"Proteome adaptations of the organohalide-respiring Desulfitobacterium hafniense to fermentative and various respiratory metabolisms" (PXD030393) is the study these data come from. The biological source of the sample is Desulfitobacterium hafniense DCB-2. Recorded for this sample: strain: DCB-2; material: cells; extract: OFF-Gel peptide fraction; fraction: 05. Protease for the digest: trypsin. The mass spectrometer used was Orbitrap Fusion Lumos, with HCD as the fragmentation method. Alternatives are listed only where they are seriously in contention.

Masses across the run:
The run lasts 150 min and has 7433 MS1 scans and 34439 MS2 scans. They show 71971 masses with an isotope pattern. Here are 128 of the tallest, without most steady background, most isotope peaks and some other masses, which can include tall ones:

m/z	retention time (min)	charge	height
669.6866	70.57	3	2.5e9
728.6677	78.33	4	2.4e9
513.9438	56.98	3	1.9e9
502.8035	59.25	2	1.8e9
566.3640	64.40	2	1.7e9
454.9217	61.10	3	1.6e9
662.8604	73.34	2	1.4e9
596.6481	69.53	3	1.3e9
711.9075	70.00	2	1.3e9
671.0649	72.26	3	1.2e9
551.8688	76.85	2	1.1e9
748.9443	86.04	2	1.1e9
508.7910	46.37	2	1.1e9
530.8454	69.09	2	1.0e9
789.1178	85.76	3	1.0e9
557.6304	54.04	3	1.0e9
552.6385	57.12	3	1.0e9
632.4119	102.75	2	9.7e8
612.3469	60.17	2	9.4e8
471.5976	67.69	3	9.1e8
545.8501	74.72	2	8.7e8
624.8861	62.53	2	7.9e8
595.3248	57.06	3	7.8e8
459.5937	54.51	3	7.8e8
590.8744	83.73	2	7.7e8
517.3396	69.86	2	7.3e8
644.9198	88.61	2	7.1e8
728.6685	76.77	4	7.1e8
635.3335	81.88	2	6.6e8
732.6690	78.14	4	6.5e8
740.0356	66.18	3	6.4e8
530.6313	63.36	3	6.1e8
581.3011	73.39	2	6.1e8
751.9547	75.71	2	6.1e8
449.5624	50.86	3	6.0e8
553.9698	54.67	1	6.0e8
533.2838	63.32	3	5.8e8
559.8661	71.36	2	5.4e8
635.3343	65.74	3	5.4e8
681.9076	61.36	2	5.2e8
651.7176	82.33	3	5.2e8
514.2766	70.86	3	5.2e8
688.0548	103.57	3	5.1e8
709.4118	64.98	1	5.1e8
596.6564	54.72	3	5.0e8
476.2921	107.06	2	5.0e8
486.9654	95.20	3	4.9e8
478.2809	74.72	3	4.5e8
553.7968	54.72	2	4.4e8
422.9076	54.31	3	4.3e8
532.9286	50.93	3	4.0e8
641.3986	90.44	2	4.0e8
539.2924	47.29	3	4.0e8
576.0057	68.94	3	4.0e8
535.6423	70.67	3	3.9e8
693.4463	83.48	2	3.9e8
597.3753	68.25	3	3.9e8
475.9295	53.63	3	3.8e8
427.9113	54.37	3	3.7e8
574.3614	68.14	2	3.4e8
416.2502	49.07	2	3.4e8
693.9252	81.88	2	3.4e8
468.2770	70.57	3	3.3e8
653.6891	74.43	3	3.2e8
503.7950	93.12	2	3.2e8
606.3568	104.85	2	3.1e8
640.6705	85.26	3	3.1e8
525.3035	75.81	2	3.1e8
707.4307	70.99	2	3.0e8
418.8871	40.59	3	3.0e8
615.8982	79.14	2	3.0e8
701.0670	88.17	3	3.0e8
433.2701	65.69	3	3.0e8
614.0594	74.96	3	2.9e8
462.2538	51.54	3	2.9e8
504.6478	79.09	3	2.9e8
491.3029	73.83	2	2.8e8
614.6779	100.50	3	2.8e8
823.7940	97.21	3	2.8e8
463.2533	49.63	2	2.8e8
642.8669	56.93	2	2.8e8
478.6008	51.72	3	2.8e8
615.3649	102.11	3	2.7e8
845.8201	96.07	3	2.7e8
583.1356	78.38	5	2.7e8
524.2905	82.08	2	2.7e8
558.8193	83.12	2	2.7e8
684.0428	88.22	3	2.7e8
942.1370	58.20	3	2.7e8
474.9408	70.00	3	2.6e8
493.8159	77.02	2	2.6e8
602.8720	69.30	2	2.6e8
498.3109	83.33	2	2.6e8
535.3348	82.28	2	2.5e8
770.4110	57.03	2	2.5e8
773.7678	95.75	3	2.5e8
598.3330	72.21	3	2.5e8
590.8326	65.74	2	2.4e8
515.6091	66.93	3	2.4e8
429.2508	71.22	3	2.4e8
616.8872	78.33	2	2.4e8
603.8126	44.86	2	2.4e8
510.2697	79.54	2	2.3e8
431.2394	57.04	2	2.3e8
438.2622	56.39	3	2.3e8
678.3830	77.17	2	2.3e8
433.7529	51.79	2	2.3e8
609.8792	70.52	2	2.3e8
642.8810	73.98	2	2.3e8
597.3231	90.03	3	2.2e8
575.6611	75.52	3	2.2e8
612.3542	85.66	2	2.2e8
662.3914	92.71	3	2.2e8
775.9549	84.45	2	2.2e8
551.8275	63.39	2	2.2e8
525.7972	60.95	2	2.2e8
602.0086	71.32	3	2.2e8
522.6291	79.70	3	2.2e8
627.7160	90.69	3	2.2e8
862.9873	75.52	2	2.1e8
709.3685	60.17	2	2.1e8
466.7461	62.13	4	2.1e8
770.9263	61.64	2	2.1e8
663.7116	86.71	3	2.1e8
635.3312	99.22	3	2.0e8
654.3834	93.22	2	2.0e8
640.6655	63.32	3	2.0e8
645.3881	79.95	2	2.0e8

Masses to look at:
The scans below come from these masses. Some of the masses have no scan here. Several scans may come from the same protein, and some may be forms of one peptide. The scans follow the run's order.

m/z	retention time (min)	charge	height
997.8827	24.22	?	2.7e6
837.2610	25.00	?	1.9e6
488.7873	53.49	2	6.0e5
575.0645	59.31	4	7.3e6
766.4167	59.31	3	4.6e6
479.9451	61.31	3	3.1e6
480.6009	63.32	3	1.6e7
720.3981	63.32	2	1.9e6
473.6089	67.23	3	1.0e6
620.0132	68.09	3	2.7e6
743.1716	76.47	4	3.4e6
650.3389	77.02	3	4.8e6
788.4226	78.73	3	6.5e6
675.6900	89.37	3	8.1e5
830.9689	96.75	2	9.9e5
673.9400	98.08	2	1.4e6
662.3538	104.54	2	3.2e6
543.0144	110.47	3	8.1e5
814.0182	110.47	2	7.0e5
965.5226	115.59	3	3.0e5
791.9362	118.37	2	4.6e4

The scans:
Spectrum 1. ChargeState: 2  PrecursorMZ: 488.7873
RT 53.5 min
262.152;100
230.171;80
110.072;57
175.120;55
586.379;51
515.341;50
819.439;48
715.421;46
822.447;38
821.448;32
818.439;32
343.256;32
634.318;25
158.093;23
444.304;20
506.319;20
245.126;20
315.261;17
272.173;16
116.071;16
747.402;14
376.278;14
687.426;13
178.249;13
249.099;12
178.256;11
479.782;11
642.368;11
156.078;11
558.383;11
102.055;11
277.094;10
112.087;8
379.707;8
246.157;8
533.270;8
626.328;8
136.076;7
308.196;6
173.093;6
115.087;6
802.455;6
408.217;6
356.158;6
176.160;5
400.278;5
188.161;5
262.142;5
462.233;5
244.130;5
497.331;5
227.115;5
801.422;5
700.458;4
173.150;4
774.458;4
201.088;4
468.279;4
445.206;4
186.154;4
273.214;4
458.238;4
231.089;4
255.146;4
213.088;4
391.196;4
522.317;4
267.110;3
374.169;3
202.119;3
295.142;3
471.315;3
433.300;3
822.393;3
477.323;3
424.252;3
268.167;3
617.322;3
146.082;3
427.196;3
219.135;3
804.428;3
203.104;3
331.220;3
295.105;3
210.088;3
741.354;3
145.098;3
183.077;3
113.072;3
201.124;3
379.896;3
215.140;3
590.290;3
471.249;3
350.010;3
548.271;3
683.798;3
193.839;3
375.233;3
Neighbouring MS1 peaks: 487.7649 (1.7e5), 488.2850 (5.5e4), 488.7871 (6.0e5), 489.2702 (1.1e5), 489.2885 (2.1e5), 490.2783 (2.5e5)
Assigned peaks: 175.120 y1 +R, 262.152 y2 +S, 391.196 y3 +E, 462.233 y4 +A, 533.270 y5 +A, 634.318 y6 +T, 343.256 b1 +[+229.1629]-L, 444.304 b2 +T, 515.341 b3 +A, 586.379 b4 +A, 715.421 b5 +E, 802.455 b6 +S, 158.093 y1-NH3, 245.126 y2-NH3, 374.169 y3-NH3, 445.206 y4-NH3, 497.331 b3-H2O, 315.261 a1, 558.383 a4, 687.426 a5, 774.458 a6, 479.782 precursor-H2O++, 145.098 int. TA-CO, 173.093 int. TA, 183.077 int. AE-H2O, 201.088 int. AE, 244.130 int. TAA, 102.055 immonium E, 112.087 immonium R-NH3, 230.171 tag ion
Candidate: [+229.1629]-LTAAESR
Certainty: almost certain, 99%
Alternatives: none found
Protein: Flagellin (Dhaf_4189, B8FTV4)

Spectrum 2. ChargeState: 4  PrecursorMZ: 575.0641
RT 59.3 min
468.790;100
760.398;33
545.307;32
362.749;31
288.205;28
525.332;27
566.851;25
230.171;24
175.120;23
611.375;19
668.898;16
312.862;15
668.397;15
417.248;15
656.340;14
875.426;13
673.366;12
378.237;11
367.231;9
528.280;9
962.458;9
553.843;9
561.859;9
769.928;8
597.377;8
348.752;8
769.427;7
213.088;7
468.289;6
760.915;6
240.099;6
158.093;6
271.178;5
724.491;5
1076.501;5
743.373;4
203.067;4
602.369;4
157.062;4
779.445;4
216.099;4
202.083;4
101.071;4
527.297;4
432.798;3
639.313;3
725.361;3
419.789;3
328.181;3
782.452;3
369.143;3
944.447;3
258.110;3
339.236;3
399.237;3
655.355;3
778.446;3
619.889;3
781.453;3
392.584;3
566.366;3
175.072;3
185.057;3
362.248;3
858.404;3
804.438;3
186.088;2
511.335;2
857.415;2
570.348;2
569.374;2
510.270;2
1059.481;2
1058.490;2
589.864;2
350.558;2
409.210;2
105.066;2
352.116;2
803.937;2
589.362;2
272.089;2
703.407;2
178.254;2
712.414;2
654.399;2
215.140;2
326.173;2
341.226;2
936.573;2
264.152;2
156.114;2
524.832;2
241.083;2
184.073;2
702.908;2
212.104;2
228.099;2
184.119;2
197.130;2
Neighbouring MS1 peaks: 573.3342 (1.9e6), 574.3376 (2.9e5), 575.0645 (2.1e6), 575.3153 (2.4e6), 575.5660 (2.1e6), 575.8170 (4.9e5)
Assigned peaks: 175.120 y1 +R, 288.205 y2 +L, 417.248 y3 +E, 545.307 y4 +Q, 673.366 y5 +Q, 760.398 y6 +S, 875.426 y7 +D, 962.458 y8 +S, 1076.501 y9 +N, 367.231 b1 +[+229.1629]-H, 184.119 b1++, 724.491 b2 +K[+229.1629], 362.749 b2++, 936.573 b4 +PD, 468.790 b4++, 312.862 b4+++, 525.332 b5++ +L, 350.558 b5+++, 611.375 b7++ +TA, 668.397 b8++ +N, 769.427 b10++ +SD, 158.093 y1-NH3, 271.178 y2-NH3, 399.237 y3-H2O, 527.297 y4-H2O, 528.280 y4-NH3, 264.152 y4-H2O++, 655.355 y5-H2O, 656.340 y5-NH3, 328.181 y5-H2O++, 743.373 y6-NH3, 857.415 y7-H2O, 858.404 y7-NH3, 944.447 y8-H2O, 1058.490 y9-H2O, 1059.481 y9-NH3, 566.851 b6-H2O++, 602.369 b7-H2O++, 702.908 b9-H2O++, 760.915 b10-NH3++, 803.937 b11-H2O++, 339.236 a1, 175.072 int. SD-CO, 184.073 int. NS-H2O, 185.057 int. SD-H2O, 186.088 int. AN, 197.130 int. LT-H2O, 202.083 int. NS, 203.067 int. SD, 213.088 int. PD, 215.140 int. LT, 216.099 int. SQ, 240.099 int. QE-H2O, 258.110 int. QE, 326.173 int. PDL, 570.348 int. K[+229.1629]PD, 101.071 immonium Q, 230.171 tag ion, 668.898 b8++ 13C, 703.407 b9-H2O++ 13C, 769.928 b10++ 13C, 804.438 b11-H2O++ 13C
Candidate: [+229.1629]-HK[+229.1629]PDLTANSDSQQELR
Certainty: almost certain, 99%
Alternatives: none found
Protein: Cobyrinic acid ac-diamide synthase (Dhaf_4132, B8FTP9)

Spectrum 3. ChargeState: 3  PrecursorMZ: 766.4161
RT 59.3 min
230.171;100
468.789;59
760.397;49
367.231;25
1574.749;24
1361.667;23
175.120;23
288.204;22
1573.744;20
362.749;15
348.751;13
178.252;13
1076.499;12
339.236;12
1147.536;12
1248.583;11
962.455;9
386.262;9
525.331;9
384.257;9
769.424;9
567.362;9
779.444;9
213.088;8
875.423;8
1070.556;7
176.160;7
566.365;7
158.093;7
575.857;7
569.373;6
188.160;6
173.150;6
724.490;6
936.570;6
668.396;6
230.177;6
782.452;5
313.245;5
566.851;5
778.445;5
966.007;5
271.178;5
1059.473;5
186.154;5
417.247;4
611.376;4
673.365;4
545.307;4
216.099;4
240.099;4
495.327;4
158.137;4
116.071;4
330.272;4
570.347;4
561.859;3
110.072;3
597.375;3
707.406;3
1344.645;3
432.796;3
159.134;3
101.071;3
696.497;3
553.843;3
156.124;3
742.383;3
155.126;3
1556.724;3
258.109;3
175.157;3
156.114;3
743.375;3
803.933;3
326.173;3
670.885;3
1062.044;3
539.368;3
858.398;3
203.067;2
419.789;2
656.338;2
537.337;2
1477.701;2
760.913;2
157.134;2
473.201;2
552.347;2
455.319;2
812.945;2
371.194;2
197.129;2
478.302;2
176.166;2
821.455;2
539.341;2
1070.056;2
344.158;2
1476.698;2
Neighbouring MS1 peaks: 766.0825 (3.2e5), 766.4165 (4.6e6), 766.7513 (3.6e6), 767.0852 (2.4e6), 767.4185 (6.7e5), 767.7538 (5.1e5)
Same neutral mass as scan 2, at another charge and at about the same time. Recurring here: that scan's y2, y3, y4, y5, y6, y7, y8 and y9.
Assigned peaks: 175.120 y1 +R, 288.204 y2 +L, 417.247 y3 +E, 545.307 y4 +Q, 673.365 y5 +Q, 760.397 y6 +S, 875.423 y7 +D, 962.455 y8 +S, 1076.499 y9 +N, 1147.536 y10 +A, 1248.583 y11 +T, 1361.667 y12 +L, 1476.698 y13 +D, 1573.744 y14 +P, 966.007 y15++ +K[+229.1629], 367.231 b1 +[+229.1629]-H, 724.490 b2 +K[+229.1629], 362.749 b2++, 936.570 b4 +PD, 468.789 b4++, 525.331 b5++ +L, 575.857 b6++ +T, 611.376 b7++ +A, 668.396 b8++ +N, 769.424 b10++ +SD, 812.945 b11++ +S, 158.093 y1-NH3, 271.178 y2-NH3, 656.338 y5-NH3, 742.383 y6-H2O, 743.375 y6-NH3, 858.398 y7-NH3, 1059.473 y9-NH3, 1344.645 y12-NH3, 1556.724 y14-NH3, 566.851 b6-H2O++, 760.913 b10-NH3++, 803.933 b11-H2O++, 339.236 a1, 696.497 a2, 203.067 int. SD, 213.088 int. PD, 216.099 int. SQ, 240.099 int. QE-H2O, 258.109 int. QE, 326.173 int. PDL, 344.158 int. SQQ, 371.194 int. QEL, 455.319 int. K[+229.1629]P, 473.201 int. SQQE, 570.347 int. K[+229.1629]PD, 101.071 immonium Q, 110.072 immonium H, 230.171 tag ion, 1477.701 y13 13C, 1574.749 y14 13C
Candidate: [+229.1629]-HK[+229.1629]PDLTANSDSQQELR
Certainty: almost certain, 99%
Alternatives: none found
Protein: Cobyrinic acid ac-diamide synthase (Dhaf_4132, B8FTP9)

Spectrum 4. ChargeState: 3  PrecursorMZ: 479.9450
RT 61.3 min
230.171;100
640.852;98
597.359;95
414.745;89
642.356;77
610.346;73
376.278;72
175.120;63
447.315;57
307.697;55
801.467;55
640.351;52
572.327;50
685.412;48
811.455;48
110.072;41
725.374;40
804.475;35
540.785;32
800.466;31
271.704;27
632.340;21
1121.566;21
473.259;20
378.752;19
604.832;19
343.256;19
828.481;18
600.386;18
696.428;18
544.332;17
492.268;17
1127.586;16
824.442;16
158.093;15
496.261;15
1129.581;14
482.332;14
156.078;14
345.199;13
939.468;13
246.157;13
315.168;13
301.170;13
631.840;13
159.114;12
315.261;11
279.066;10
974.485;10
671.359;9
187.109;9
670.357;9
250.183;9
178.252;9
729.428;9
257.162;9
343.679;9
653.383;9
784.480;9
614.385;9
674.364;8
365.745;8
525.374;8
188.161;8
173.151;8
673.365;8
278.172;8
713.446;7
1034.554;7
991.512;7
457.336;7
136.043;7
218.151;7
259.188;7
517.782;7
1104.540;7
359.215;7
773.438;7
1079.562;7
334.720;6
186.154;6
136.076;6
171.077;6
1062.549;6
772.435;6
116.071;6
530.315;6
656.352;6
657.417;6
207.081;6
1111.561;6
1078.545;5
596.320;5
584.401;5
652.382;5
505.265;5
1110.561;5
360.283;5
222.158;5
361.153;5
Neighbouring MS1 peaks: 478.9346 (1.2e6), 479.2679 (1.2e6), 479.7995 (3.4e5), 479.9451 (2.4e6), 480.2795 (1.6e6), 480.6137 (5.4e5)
Assigned peaks: 376.278 y1 +K[+229.1629], 447.315 y2 +A, 610.346 y3 +M[+31.9898], 725.374 y4 +D, 824.442 y5 +V, 939.468 y6 +D, 343.256 b1 +[+229.1629]-I, 250.183 b2++ +R, 614.385 b3 +D, 307.697 b3++, 828.481 b5 +VD, 414.745 b5++, 991.512 b6 +M[+31.9898], 496.261 b6++, 1062.549 b7 +A, 1078.545 y7-NH3, 482.332 b2-NH3, 597.359 b3-NH3, 696.428 b4-NH3, 811.455 b5-NH3, 974.485 b6-NH3, 315.261 a1, 1034.554 a7, 230.171 tag ion
Candidate: [+229.1629]-IRDVDM[+31.9898]AK[+229.1629]
Certainty: highly likely, 90%
Alternatives: none found
Protein: Flagellin (Dhaf_4189, B8FTV4)

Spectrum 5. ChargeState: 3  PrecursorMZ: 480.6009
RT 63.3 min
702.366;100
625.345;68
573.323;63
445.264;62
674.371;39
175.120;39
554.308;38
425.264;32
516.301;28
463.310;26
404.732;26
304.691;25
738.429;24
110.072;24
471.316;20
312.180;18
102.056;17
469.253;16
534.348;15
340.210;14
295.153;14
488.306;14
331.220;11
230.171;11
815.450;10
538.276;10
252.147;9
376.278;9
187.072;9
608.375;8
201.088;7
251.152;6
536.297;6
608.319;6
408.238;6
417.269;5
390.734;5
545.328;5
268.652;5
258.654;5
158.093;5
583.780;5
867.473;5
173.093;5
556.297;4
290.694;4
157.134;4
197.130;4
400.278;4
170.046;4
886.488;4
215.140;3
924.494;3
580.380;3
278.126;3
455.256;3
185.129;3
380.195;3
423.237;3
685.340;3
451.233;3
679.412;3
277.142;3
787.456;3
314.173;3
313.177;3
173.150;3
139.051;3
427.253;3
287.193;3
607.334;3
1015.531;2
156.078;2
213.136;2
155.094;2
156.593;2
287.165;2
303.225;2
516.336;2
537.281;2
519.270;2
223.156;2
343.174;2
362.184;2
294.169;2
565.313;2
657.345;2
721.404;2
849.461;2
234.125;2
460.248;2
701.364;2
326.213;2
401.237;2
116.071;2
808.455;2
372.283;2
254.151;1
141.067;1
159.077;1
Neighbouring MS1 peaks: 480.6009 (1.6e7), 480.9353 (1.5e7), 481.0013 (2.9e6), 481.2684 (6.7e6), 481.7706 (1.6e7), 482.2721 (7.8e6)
Assigned peaks: 175.120 y1 +R, 312.180 y2 +H, 156.593 y2++, 425.264 y3 +L, 213.136 y3++, 554.308 y4 +E, 625.345 y5 +A, 313.177 y5++, 738.429 y6 +L, 867.473 y7 +E, 924.494 y8 +G, 331.220 b1 +[+229.1629]-T, 445.264 b2 +N, 516.301 b3 +A, 573.323 b4 +G, 702.366 b5 +E, 815.450 b6 +L, 886.488 b7 +A, 1015.531 b8 +E, 158.093 y1-NH3, 294.169 y2-H2O, 295.153 y2-NH3, 408.238 y3-NH3, 536.297 y4-H2O, 537.281 y4-NH3, 268.652 y4-H2O++, 607.334 y5-H2O, 608.319 y5-NH3, 721.404 y6-NH3, 849.461 y7-H2O, 427.253 b2-H2O, 556.297 b4-NH3, 685.340 b5-NH3, 303.225 a1, 417.269 a2, 488.306 a3, 545.328 a4, 674.371 a5, 787.456 a6, 157.134 int. LA-CO, 159.077 int. GE-CO, 173.093 int. AE-CO, 185.129 int. LA, 187.072 int. GE, 201.088 int. AE, 223.156 int. LH-CO, 251.152 int. LH, 314.173 int. ELA, 362.184 int. ELH-H2O, 380.195 int. ELH, 451.233 int. AELH, 102.056 immonium E, 110.072 immonium H, 230.171 tag ion
Candidate: [+229.1629]-TNAGELAELHR
Certainty: almost certain, 99%
Alternatives: none found
Protein: Alpha-1,4 glucan phosphorylase (Dhaf_3199, B8G1G6)

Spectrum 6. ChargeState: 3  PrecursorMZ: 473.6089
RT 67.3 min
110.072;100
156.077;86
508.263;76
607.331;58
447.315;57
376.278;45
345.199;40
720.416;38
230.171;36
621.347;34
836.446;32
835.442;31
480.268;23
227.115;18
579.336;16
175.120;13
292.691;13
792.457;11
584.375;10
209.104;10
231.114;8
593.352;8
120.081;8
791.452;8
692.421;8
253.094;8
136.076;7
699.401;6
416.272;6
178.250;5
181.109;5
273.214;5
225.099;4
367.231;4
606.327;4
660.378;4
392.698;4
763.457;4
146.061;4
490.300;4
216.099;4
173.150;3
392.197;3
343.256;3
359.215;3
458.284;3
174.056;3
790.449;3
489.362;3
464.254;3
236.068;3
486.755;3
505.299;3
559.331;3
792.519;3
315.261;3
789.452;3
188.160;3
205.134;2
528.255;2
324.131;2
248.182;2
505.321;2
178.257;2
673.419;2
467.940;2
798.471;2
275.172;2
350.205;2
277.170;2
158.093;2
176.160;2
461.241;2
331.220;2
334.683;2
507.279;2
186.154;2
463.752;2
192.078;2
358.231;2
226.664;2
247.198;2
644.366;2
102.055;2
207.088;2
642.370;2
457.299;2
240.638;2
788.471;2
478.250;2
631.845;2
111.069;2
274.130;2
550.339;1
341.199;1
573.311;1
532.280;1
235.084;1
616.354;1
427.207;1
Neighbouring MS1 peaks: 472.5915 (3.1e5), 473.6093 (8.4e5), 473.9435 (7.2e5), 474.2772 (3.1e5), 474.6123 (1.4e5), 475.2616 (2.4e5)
Assigned peaks: 376.278 y1 +K[+229.1629], 447.315 y2 +A, 584.375 y3 +H, 292.691 y3++, 699.401 y4 +D, 350.205 y4++, 798.471 y5 +V, 345.199 b1 +[+229.1629]-D, 508.263 b2 +Y, 621.347 b3 +L, 720.416 b4 +V, 835.442 b5 +D, 486.755 b6++ +H, 341.199 y4-H2O++, 480.268 a2, 593.352 a3, 692.421 a4, 181.109 int. HA-CO, 209.104 int. HA, 225.099 int. DH-CO, 253.094 int. DH, 324.131 int. DHA, 110.072 immonium H, 136.076 immonium Y, 230.171 tag ion, 836.446 b5 13C
Candidate: [+229.1629]-DYLVDHAK[+229.1629]
Certainty: almost certain, 99%
Alternatives: none found
Protein: site-specific DNA-methyltransferase (adenine-specific) (Dhaf_2617, B8FVD4)

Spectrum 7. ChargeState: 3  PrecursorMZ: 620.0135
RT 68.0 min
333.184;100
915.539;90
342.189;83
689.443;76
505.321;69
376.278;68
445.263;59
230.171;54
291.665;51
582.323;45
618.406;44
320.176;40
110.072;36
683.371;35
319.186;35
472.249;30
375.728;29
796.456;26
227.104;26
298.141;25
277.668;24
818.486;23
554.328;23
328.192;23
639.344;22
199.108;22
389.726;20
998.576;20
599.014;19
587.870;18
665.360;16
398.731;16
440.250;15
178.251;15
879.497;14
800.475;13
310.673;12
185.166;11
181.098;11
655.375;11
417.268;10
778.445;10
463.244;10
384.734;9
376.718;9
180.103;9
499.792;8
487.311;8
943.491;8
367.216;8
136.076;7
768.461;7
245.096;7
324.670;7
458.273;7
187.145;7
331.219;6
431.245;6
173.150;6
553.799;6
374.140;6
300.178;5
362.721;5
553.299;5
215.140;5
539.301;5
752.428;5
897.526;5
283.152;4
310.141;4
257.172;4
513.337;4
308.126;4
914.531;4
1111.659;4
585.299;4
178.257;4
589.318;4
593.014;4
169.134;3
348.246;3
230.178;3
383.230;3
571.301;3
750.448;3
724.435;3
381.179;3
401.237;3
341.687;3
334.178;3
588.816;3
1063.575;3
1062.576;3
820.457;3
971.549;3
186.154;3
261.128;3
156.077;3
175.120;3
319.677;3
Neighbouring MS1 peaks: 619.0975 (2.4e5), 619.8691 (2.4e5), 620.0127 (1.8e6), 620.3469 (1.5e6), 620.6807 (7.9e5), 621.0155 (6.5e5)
Assigned peaks: 376.278 y1 +K[+229.1629], 505.321 y2 +E, 618.406 y3 +L, 689.443 y4 +A, 818.486 y5 +E, 915.539 y6 +P, 458.273 y6++, 1062.576 y7 +M[+15.9949], 331.219 b1 +[+229.1629]-T, 445.263 b2 +N, 582.323 b3 +H, 291.665 b3++, 683.371 b4 +T, 342.189 b4++, 796.456 b5 +I, 398.731 b5++, 943.491 b6 +M[+15.9949], 472.249 b6++, 585.299 b8++ +PE, 487.311 y2-H2O, 800.475 y5-H2O, 401.237 y5-NH3++, 897.526 y6-H2O, 998.576 y7-CH4SO, 1111.659 y8-CH4SO, 283.152 b3-NH3++, 665.360 b4-H2O, 333.184 b4-H2O++, 778.445 b5-H2O, 389.726 b5-H2O++, 879.497 b6-CH4SO, 463.244 b6-H2O++, 417.268 a2, 554.328 a3, 655.375 a4, 768.461 a5, 187.145 int. TI-CO, 199.108 int. PE-CO, 215.140 int. TI, 227.104 int. PE, 245.096 int. M[+15.9949]P, 261.128 int. IM[+15.9949], 298.141 int. PEA, 374.140 int. M[+15.9949]PE, 110.072 immonium H, 230.171 tag ion, 1063.575 y7 13C
Candidate: [+229.1629]-TNHTIM[+15.9949]PEALEK[+229.1629]
Certainty: almost certain, 99%
Alternatives: none found
Protein: Alpha-1,4 glucan phosphorylase (Dhaf_3199, B8G1G6)

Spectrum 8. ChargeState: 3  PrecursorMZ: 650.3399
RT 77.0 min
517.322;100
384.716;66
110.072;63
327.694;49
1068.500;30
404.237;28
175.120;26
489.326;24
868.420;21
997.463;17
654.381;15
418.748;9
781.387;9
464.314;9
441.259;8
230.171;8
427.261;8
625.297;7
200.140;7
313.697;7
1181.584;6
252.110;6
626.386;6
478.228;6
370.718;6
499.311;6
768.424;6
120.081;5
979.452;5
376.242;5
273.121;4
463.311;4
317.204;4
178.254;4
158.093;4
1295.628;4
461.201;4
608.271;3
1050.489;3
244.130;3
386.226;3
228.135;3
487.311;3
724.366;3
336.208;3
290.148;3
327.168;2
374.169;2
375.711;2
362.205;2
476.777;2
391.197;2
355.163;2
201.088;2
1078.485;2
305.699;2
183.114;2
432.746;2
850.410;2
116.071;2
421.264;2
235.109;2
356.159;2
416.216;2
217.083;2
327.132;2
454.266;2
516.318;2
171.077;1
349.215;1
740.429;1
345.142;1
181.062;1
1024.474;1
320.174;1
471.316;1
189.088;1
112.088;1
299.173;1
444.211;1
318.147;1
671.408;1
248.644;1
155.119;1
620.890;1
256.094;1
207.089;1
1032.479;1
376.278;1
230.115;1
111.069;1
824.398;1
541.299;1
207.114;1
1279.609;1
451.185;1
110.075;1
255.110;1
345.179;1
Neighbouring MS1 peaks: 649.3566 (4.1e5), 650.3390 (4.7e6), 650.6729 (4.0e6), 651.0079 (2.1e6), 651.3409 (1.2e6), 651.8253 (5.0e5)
Assigned peaks: 175.120 y1 +R, 290.148 y2 +D, 391.197 y3 +T, 478.228 y4 +S, 625.297 y5 +F, 724.366 y6 +V, 781.387 y7 +G, 868.420 y8 +S, 997.463 y9 +E, 1068.500 y10 +A, 1181.584 y11 +I, 1295.628 y12 +N, 317.204 b1 +[+229.1629]-S, 404.237 b2 +S, 517.322 b3 +L, 654.381 b4 +H, 327.694 b4++, 768.424 b5 +N, 384.716 b5++, 441.259 b6++ +I, 476.777 b7++ +A, 541.299 b8++ +E, 158.093 y1-NH3, 273.121 y2-NH3, 374.169 y3-NH3, 461.201 y4-NH3, 608.271 y5-NH3, 850.410 y8-H2O, 979.452 y9-H2O, 1050.489 y10-H2O, 386.226 b2-H2O, 499.311 b3-H2O, 375.711 b5-H2O++, 432.746 b6-NH3++, 376.242 a2, 489.326 a3, 626.386 a4, 740.429 a5, 171.077 int. ST-H2O, 189.088 int. ST, 200.140 int. NI-CO, 201.088 int. AE, 207.114 int. FS-CO, 217.083 int. ES, 228.135 int. NI, 235.109 int. FS, 244.130 int. SGV, 252.110 int. HN, 299.173 int. NIA, 345.142 int. AESG, 451.185 int. FSTD, 110.072 immonium H, 112.088 immonium R-NH3, 120.081 immonium F, 230.171 tag ion
Candidate: [+229.1629]-SSLHNIAESGVFSTDR
Certainty: almost certain, 99%
Alternatives: none found
Protein: Alpha-1,4 glucan phosphorylase (Dhaf_3199, B8G1G6)

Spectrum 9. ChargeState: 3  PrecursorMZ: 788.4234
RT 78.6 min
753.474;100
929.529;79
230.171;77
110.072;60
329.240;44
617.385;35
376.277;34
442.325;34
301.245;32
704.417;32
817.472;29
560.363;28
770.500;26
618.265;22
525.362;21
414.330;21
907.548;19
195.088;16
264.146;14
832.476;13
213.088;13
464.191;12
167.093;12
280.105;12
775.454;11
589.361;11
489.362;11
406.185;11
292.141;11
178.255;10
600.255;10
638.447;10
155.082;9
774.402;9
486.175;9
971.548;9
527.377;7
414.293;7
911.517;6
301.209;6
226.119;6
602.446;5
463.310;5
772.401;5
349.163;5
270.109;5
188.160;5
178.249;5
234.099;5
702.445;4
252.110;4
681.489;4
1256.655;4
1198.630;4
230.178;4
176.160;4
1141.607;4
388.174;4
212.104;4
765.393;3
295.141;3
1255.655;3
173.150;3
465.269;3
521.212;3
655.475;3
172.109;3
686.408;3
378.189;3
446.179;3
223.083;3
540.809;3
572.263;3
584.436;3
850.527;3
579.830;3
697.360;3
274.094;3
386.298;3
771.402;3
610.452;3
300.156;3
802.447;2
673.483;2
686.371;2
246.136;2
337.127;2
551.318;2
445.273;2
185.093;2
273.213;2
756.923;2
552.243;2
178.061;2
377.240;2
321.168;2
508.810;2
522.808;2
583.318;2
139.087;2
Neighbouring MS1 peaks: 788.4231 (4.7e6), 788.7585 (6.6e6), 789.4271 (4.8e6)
Assigned peaks: 376.277 y1 +K[+229.1629], 463.310 y2 +S, 560.363 y3 +P, 617.385 y4 +G, 704.417 y5 +S, 775.454 y6 +A, 832.476 y7 +G, 929.529 y8 +P, 465.269 y8++, 1141.607 y10 +PD, 1198.630 y11 +G, 1255.655 y12 +G, 329.240 b1 +[+229.1629]-V, 442.325 b2 +I, 589.361 b3 +M[+15.9949], 702.445 b4 +L, 817.472 b5 +D, 971.548 b7 +PG, 583.318 b9++ +HG, 686.408 y5-H2O, 911.517 y8-H2O, 525.362 b3-CH4SO, 638.447 b4-CH4SO, 753.474 b5-CH4SO, 850.527 b6-CH4SO, 907.548 b7-CH4SO, 301.245 a1, 414.330 a2, 155.082 int. PG, 167.093 int. GH-CO, 185.093 int. PS, 195.088 int. GH, 212.104 int. GGP, 213.088 int. DP, 226.119 int. PGA, 252.110 int. GHG, 270.109 int. DPG, 292.141 int. PGH, 349.163 int. PGHG, 406.185 int. PGHGG, 110.072 immonium H, 230.171 tag ion, 1256.655 y12 13C
Candidate: [+229.1629]-VIM[+15.9949]LDPGHGGPDPGASGPSK[+229.1629]
Certainty: almost certain, 99%
Alternatives: none found
Protein: N-acetylmuramoyl-L-alanine amidase (Dhaf_2674, B8FW88)

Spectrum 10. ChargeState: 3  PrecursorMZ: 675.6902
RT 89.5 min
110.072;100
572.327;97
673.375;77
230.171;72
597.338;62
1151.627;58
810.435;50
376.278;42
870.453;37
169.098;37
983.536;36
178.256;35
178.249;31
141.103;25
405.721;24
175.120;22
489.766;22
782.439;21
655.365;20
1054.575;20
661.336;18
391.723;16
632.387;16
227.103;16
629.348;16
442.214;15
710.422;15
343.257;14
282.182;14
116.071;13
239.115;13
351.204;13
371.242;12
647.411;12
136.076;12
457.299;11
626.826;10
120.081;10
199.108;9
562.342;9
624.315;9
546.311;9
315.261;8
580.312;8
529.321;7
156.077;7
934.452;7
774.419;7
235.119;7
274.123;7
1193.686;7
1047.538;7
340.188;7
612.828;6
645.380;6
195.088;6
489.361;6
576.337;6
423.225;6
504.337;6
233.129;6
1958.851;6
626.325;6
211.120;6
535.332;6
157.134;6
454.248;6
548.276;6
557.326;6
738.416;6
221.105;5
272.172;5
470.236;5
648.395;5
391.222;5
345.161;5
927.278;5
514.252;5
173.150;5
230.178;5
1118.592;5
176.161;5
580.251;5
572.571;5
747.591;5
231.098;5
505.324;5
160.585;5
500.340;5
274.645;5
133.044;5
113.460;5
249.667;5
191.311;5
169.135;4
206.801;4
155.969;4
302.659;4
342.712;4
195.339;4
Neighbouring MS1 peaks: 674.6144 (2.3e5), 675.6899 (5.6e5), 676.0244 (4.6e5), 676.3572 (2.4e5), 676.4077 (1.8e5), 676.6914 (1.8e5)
Assigned peaks: 175.120 y1 +R, 661.336 y5, 774.419 y6 +I, 934.452 y7 +C[+57.0215], 1047.538 y8 +L, 343.257 b1 +[+229.1629]-I, 457.299 b2 +N, 572.327 b3 +D, 673.375 b4 +T, 810.435 b5 +H, 405.721 b5++, 454.248 b6++ +P, 489.766 b7++ +A, 546.311 b8++ +L, 626.325 b9++ +C[+57.0215], 371.242 y3-CH4SO, 597.338 y5-CH4SO, 710.422 y6-CH4SO, 870.453 y7-CH4SO, 983.536 y8-CH4SO, 1054.575 y9-CH4SO, 1151.627 y10-CH4SO, 655.365 b4-H2O, 315.261 a1, 645.380 a4, 782.439 a5, 282.182 int. PAL, 340.188 int. IPE, 345.161 int. ALC[+57.0215], 442.214 int. PALC[+57.0215], 110.072 immonium H, 133.044 immonium C(cam), 230.171 tag ion
Candidate: [+229.1629]-INDTHPALC[+57.0215]IPELM[+15.9949]R
Certainty: highly likely, 95%
Alternatives: none found
Protein: Alpha-1,4 glucan phosphorylase (Dhaf_3199, B8G1G6)

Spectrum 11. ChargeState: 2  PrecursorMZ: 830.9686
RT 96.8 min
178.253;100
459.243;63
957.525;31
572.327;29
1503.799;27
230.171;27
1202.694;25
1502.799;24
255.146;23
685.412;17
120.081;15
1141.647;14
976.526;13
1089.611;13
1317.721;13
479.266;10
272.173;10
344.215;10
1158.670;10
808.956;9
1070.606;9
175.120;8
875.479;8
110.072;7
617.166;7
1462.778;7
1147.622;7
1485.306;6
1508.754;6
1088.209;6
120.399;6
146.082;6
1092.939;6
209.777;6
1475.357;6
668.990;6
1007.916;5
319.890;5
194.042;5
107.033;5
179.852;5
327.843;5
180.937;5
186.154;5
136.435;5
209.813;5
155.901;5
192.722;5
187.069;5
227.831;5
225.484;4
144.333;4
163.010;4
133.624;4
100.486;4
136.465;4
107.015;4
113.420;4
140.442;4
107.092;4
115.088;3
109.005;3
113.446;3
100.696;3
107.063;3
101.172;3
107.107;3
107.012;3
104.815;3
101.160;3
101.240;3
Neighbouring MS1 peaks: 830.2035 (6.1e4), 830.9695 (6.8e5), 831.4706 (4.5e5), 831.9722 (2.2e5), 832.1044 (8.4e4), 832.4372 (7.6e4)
Assigned peaks: 175.120 y1 +R, 272.173 y2 +P, 875.479 y8, 976.526 y9 +T, 1089.611 y10 +I, 1202.694 y11 +I, 1317.721 y12 +D, 344.215 b1 +[+229.1629]-N, 459.243 b2 +D, 572.327 b3 +I, 685.412 b4 +I, 957.525 b7 +TNG, 1070.606 b8 +L, 1141.647 b9 +A, 255.146 y2-NH3, 120.081 immonium F, 230.171 tag ion
Candidate: [+229.1629]-NDIITNGLAFTPR
Certainty: almost certain, 99%
Alternatives: none found
Protein: Radical SAM domain protein (Dhaf_4175, B8FTU1)

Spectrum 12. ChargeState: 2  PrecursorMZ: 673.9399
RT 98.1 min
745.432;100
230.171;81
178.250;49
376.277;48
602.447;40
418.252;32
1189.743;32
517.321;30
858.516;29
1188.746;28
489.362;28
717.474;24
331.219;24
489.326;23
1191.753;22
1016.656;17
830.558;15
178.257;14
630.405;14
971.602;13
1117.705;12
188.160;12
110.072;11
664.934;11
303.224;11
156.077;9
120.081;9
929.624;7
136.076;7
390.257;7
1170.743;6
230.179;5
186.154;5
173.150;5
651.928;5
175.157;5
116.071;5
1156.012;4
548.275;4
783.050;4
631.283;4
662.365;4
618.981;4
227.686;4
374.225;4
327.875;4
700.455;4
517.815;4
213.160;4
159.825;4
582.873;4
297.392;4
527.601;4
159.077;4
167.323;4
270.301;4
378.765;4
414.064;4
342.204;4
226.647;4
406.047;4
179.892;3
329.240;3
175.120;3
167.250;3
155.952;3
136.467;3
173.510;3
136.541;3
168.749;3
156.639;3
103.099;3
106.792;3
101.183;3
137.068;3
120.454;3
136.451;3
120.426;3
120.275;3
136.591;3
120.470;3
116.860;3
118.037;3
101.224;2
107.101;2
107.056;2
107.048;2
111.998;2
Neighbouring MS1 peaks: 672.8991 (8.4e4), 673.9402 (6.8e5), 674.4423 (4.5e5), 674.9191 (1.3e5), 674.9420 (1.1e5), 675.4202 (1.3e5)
Assigned peaks: 376.277 y1 +K[+229.1629], 489.362 y2 +I, 602.447 y3 +I, 717.474 y4 +D, 830.558 y5 +I, 929.624 y6 +V, 1016.656 y7 +S, 331.219 b1 +[+229.1629]-T, 418.252 b2 +S, 517.321 b3 +V, 630.405 b4 +I, 745.432 b5 +D, 858.516 b6 +I, 971.602 b7 +I, 303.224 a1, 390.257 a2, 489.326 a3, 664.934 precursor-H2O++, 213.160 int. VI, 342.204 int. IDI, 230.171 tag ion
Candidate: [+229.1629]-TSVIDIIK[+229.1629]
Certainty: almost certain, 99%
Alternatives: none found
Protein: N-acetylmuramoyl-L-alanine amidase (Dhaf_2674, B8FW88)

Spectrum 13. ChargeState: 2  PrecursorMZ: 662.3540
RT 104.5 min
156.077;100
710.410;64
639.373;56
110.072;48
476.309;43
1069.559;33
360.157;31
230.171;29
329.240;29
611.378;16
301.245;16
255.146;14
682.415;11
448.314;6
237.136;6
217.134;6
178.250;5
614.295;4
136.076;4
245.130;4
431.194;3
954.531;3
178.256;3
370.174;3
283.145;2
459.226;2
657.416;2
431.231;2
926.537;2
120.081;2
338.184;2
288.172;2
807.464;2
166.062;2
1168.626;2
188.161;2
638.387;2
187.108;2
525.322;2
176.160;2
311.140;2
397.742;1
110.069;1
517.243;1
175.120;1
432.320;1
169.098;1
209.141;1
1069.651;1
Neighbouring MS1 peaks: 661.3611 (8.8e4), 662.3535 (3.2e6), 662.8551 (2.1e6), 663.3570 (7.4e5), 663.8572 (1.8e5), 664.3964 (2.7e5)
Assigned peaks: 156.077 y1 +H, 255.146 y2 +V, 370.174 y3 +D, 517.243 y4 +F, 614.295 y5 +P, 329.240 b1 +[+229.1629]-V, 476.309 b2 +F, 639.373 b3 +Y, 710.410 b4 +A, 807.464 b5 +P, 954.531 b6 +F, 1069.559 b7 +D, 1168.626 b8 +V, 237.136 y2-H2O, 301.245 a1, 448.314 a2, 611.378 a3, 682.415 a4, 926.537 a6, 169.098 int. AP, 217.134 int. PF-CO, 245.130 int. PF, 283.145 int. FY-CO, 311.140 int. FY, 360.157 int. PFD, 431.194 int. APFD, 459.226 int. PFDV, 110.072 immonium H, 120.081 immonium F, 136.076 immonium Y, 230.171 tag ion
Candidate: [+229.1629]-VFYAPFDVH
Certainty: almost certain, 99%
Alternatives: none found
Protein: Prevent-host-death family protein (Dhaf_4056, B8FT50)

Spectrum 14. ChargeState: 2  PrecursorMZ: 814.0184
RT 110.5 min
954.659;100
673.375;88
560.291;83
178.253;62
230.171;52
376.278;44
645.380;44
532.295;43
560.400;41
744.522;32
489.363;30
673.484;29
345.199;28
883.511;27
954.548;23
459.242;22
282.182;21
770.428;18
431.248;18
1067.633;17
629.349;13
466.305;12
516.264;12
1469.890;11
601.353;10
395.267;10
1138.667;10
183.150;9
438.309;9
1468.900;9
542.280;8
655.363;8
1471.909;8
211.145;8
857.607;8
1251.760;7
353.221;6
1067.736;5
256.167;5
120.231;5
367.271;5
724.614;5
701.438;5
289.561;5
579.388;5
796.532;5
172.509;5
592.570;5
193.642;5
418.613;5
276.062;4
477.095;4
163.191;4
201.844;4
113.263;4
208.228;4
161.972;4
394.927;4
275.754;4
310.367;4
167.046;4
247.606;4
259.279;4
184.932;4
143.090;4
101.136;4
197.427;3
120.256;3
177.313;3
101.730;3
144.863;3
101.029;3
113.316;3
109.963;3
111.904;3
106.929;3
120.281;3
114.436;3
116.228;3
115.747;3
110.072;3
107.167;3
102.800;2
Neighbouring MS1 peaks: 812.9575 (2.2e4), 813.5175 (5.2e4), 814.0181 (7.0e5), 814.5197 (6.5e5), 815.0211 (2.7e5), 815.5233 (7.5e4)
Assigned peaks: 376.278 y1 +K[+229.1629], 489.363 y2 +L, 560.400 y3 +A, 673.484 y4 +L, 744.522 y5 +A, 857.607 y6 +I, 954.659 y7 +P, 1067.736 y8 +L, 345.199 b1 +[+229.1629]-D, 459.242 b2 +N, 560.291 b3 +T, 673.375 b4 +L, 770.428 b5 +P, 883.511 b6 +I, 954.548 b7 +A, 1067.633 b8 +L, 1138.667 b9 +A, 1251.760 b10 +L, 542.280 b3-H2O, 655.363 b4-H2O, 431.248 a2, 532.295 a3, 645.380 a4, 183.150 int. LP-CO, 211.145 int. LP, 256.167 int. ALA, 282.182 int. PIA, 395.267 int. LPIA, 466.305 int. PIALA, 579.388 int. PIALAL, 230.171 tag ion
Candidate: [+229.1629]-DNTLPIALALK[+229.1629]
Certainty: almost certain, 99%
Alternatives: none found
Protein: N-acetylmuramoyl-L-alanine amidase (Dhaf_2674, B8FW88)

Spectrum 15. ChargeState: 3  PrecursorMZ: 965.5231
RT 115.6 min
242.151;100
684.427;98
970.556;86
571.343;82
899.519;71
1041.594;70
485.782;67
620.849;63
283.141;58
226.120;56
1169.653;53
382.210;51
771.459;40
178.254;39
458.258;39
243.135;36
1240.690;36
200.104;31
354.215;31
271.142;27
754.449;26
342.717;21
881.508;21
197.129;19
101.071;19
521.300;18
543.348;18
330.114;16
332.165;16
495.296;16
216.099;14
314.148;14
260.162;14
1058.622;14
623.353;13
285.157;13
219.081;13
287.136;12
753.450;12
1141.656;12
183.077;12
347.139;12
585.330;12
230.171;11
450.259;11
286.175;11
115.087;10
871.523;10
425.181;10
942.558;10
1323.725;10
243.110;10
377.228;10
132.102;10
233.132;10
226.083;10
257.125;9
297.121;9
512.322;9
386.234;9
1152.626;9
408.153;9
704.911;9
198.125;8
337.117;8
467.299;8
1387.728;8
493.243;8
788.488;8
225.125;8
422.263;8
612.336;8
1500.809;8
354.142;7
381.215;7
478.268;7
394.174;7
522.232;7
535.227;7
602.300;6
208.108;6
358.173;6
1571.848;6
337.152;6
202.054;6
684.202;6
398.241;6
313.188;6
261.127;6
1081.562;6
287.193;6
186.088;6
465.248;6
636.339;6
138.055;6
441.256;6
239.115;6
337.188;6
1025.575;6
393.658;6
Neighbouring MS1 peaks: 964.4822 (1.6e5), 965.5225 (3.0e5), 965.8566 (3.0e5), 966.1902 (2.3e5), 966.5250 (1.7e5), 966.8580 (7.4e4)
Assigned peaks: 132.102 y1 +L, 260.162 y2 +Q, 754.449 y7, 458.258 b2 +[+229.1629]-NN, 571.343 b3 +I, 684.427 b4 +L, 771.459 b5 +S, 899.519 b6 +Q, 970.556 b7 +A, 1041.594 b8 +A, 1169.653 b9 +Q, 1240.690 b10 +A, 1387.728 b11 +M[+15.9949], 1500.809 b12 +L, 1571.848 b13 +A, 242.151 y2-H2O, 243.135 y2-NH3, 753.450 b5-H2O, 881.508 b6-H2O, 1152.626 b9-NH3, 1323.725 b11-CH4SO, 543.348 a3, 871.523 a6, 942.558 a7, 1141.656 a9, 271.142 int. QAA, 283.141 int. PQG, 285.157 int. QGV, 287.136 int. SQA, 313.188 int. LAQ, 314.148 int. QAN, 332.165 int. AM[+15.9949]L, 347.139 int. QAM[+15.9949], 358.173 int. SQAA, 382.210 int. PQGV, 398.241 int. QGVL, 495.296 int. PQGVL, 623.353 int. PQGVLQ, 101.071 immonium Q, 230.171 tag ion
Candidate: [+229.1629]-NNILSQAAQAM[+15.9949]LAQANQQPQGVLQL
Certainty: almost certain, 99%
Alternatives: none found
Protein: Flagellin (Dhaf_4189, B8FTV4)

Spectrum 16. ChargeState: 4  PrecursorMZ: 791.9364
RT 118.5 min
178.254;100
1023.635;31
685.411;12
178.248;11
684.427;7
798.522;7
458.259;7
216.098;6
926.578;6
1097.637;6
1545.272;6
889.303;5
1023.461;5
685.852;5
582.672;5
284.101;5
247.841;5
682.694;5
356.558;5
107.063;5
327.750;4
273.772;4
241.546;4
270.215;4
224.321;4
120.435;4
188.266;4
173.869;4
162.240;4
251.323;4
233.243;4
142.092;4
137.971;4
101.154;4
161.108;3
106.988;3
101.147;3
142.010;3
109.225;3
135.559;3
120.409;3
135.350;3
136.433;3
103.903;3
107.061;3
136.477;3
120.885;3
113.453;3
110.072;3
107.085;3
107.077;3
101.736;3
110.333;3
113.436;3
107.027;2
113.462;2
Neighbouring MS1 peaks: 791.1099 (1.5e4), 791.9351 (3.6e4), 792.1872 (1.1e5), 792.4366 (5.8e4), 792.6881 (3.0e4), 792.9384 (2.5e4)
Assigned peaks: 798.522 y7, 926.578 y8 +Q, 1023.635 y9 +P, 458.259 b2 +[+229.1629]-NN, 684.427 b4 +IL
Candidate: [+229.1629]-NNILSQAAQAM[+15.9949]LAQAN[+0.9840]QQPQGVLQLLR
Certainty: less likely, 25%
Alternatives: [+229.1629]-NNILSQAAQ[+0.9840]AM[+15.9949]LAQANQQPQGVLQLLR, less likely, 5%; [+229.1629]-NNILSQAAQAM[+15.9949]LAQ[+0.9840]ANQQPQGVLQLLR, less likely, 5%; [+229.1629]-NNILSQAAQAM[+15.9949]LAQANQ[+0.9840]QPQGVLQLLR, less likely, 5%
Protein: Flagellin (Dhaf_4189, B8FTV4), if the peptide is right

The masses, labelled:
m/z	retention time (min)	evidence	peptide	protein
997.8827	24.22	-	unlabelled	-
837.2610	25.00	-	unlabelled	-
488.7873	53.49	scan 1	[+229.1629]-LTAAESR	Flagellin (B8FTV4)
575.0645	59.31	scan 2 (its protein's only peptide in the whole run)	[+229.1629]-HK[+229.1629]PDLTANSDSQQELR	Cobyrinic acid ac-diamide synthase (B8FTP9) (rests on one peptide)
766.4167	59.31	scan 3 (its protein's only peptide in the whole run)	[+229.1629]-HK[+229.1629]PDLTANSDSQQELR	Cobyrinic acid ac-diamide synthase (B8FTP9) (rests on one peptide)
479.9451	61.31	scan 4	[+229.1629]-IRDVDM[+31.9898]AK[+229.1629]	Flagellin (B8FTV4)
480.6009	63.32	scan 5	[+229.1629]-TNAGELAELHR	Alpha-1,4 glucan phosphorylase (B8G1G6)
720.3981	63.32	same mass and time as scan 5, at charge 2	[+229.1629]-TNAGELAELHR	Alpha-1,4 glucan phosphorylase (B8G1G6)
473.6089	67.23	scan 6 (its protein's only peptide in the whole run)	[+229.1629]-DYLVDHAK[+229.1629]	site-specific DNA-methyltransferase (adenine-specific) (B8FVD4) (rests on one peptide)
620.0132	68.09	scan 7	[+229.1629]-TNHTIM[+15.9949]PEALEK[+229.1629]	Alpha-1,4 glucan phosphorylase (B8G1G6)
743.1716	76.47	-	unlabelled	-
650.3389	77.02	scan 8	[+229.1629]-SSLHNIAESGVFSTDR	Alpha-1,4 glucan phosphorylase (B8G1G6)
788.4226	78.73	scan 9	[+229.1629]-VIM[+15.9949]LDPGHGGPDPGASGPSK[+229.1629]	N-acetylmuramoyl-L-alanine amidase (B8FW88)
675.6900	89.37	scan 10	[+229.1629]-INDTHPALC[+57.0215]IPELM[+15.9949]R	Alpha-1,4 glucan phosphorylase (B8G1G6)
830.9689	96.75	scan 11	[+229.1629]-NDIITNGLAFTPR	Radical SAM domain protein (B8FTU1)
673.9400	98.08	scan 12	[+229.1629]-TSVIDIIK[+229.1629]	N-acetylmuramoyl-L-alanine amidase (B8FW88)
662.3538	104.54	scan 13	[+229.1629]-VFYAPFDVH	Prevent-host-death family protein (B8FT50)
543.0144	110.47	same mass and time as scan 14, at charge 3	[+229.1629]-DNTLPIALALK[+229.1629]	N-acetylmuramoyl-L-alanine amidase (B8FW88)
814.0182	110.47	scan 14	[+229.1629]-DNTLPIALALK[+229.1629]	N-acetylmuramoyl-L-alanine amidase (B8FW88)
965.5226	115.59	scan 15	[+229.1629]-NNILSQAAQAM[+15.9949]LAQANQQPQGVLQL	Flagellin (B8FTV4)
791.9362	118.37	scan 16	[+229.1629]-NNILSQAAQAM[+15.9949]LAQAN[+0.9840]QQPQGVLQLLR (only a guess)	Flagellin (B8FTV4), if the peptide is right

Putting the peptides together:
- Scans 1, 4 and 15: 3 peptides of Flagellin (Dhaf_4189, B8FTV4). These scans cover residues 337-351 and 359-383 of its 385 residues. Scan 16 may belong here too.
- Scans 5, 7, 8 and 10: 4 peptides of Alpha-1,4 glucan phosphorylase (Dhaf_3199, B8G1G6). These scans cover residues 317-331, 355-366, 490-500 and 778-793 of its 811 residues.
- Scans 9, 12 and 14: 3 peptides of N-acetylmuramoyl-L-alanine amidase (Dhaf_2674, B8FW88). These scans cover residues 667-686, 691-701 and 787-794 of its 860 residues.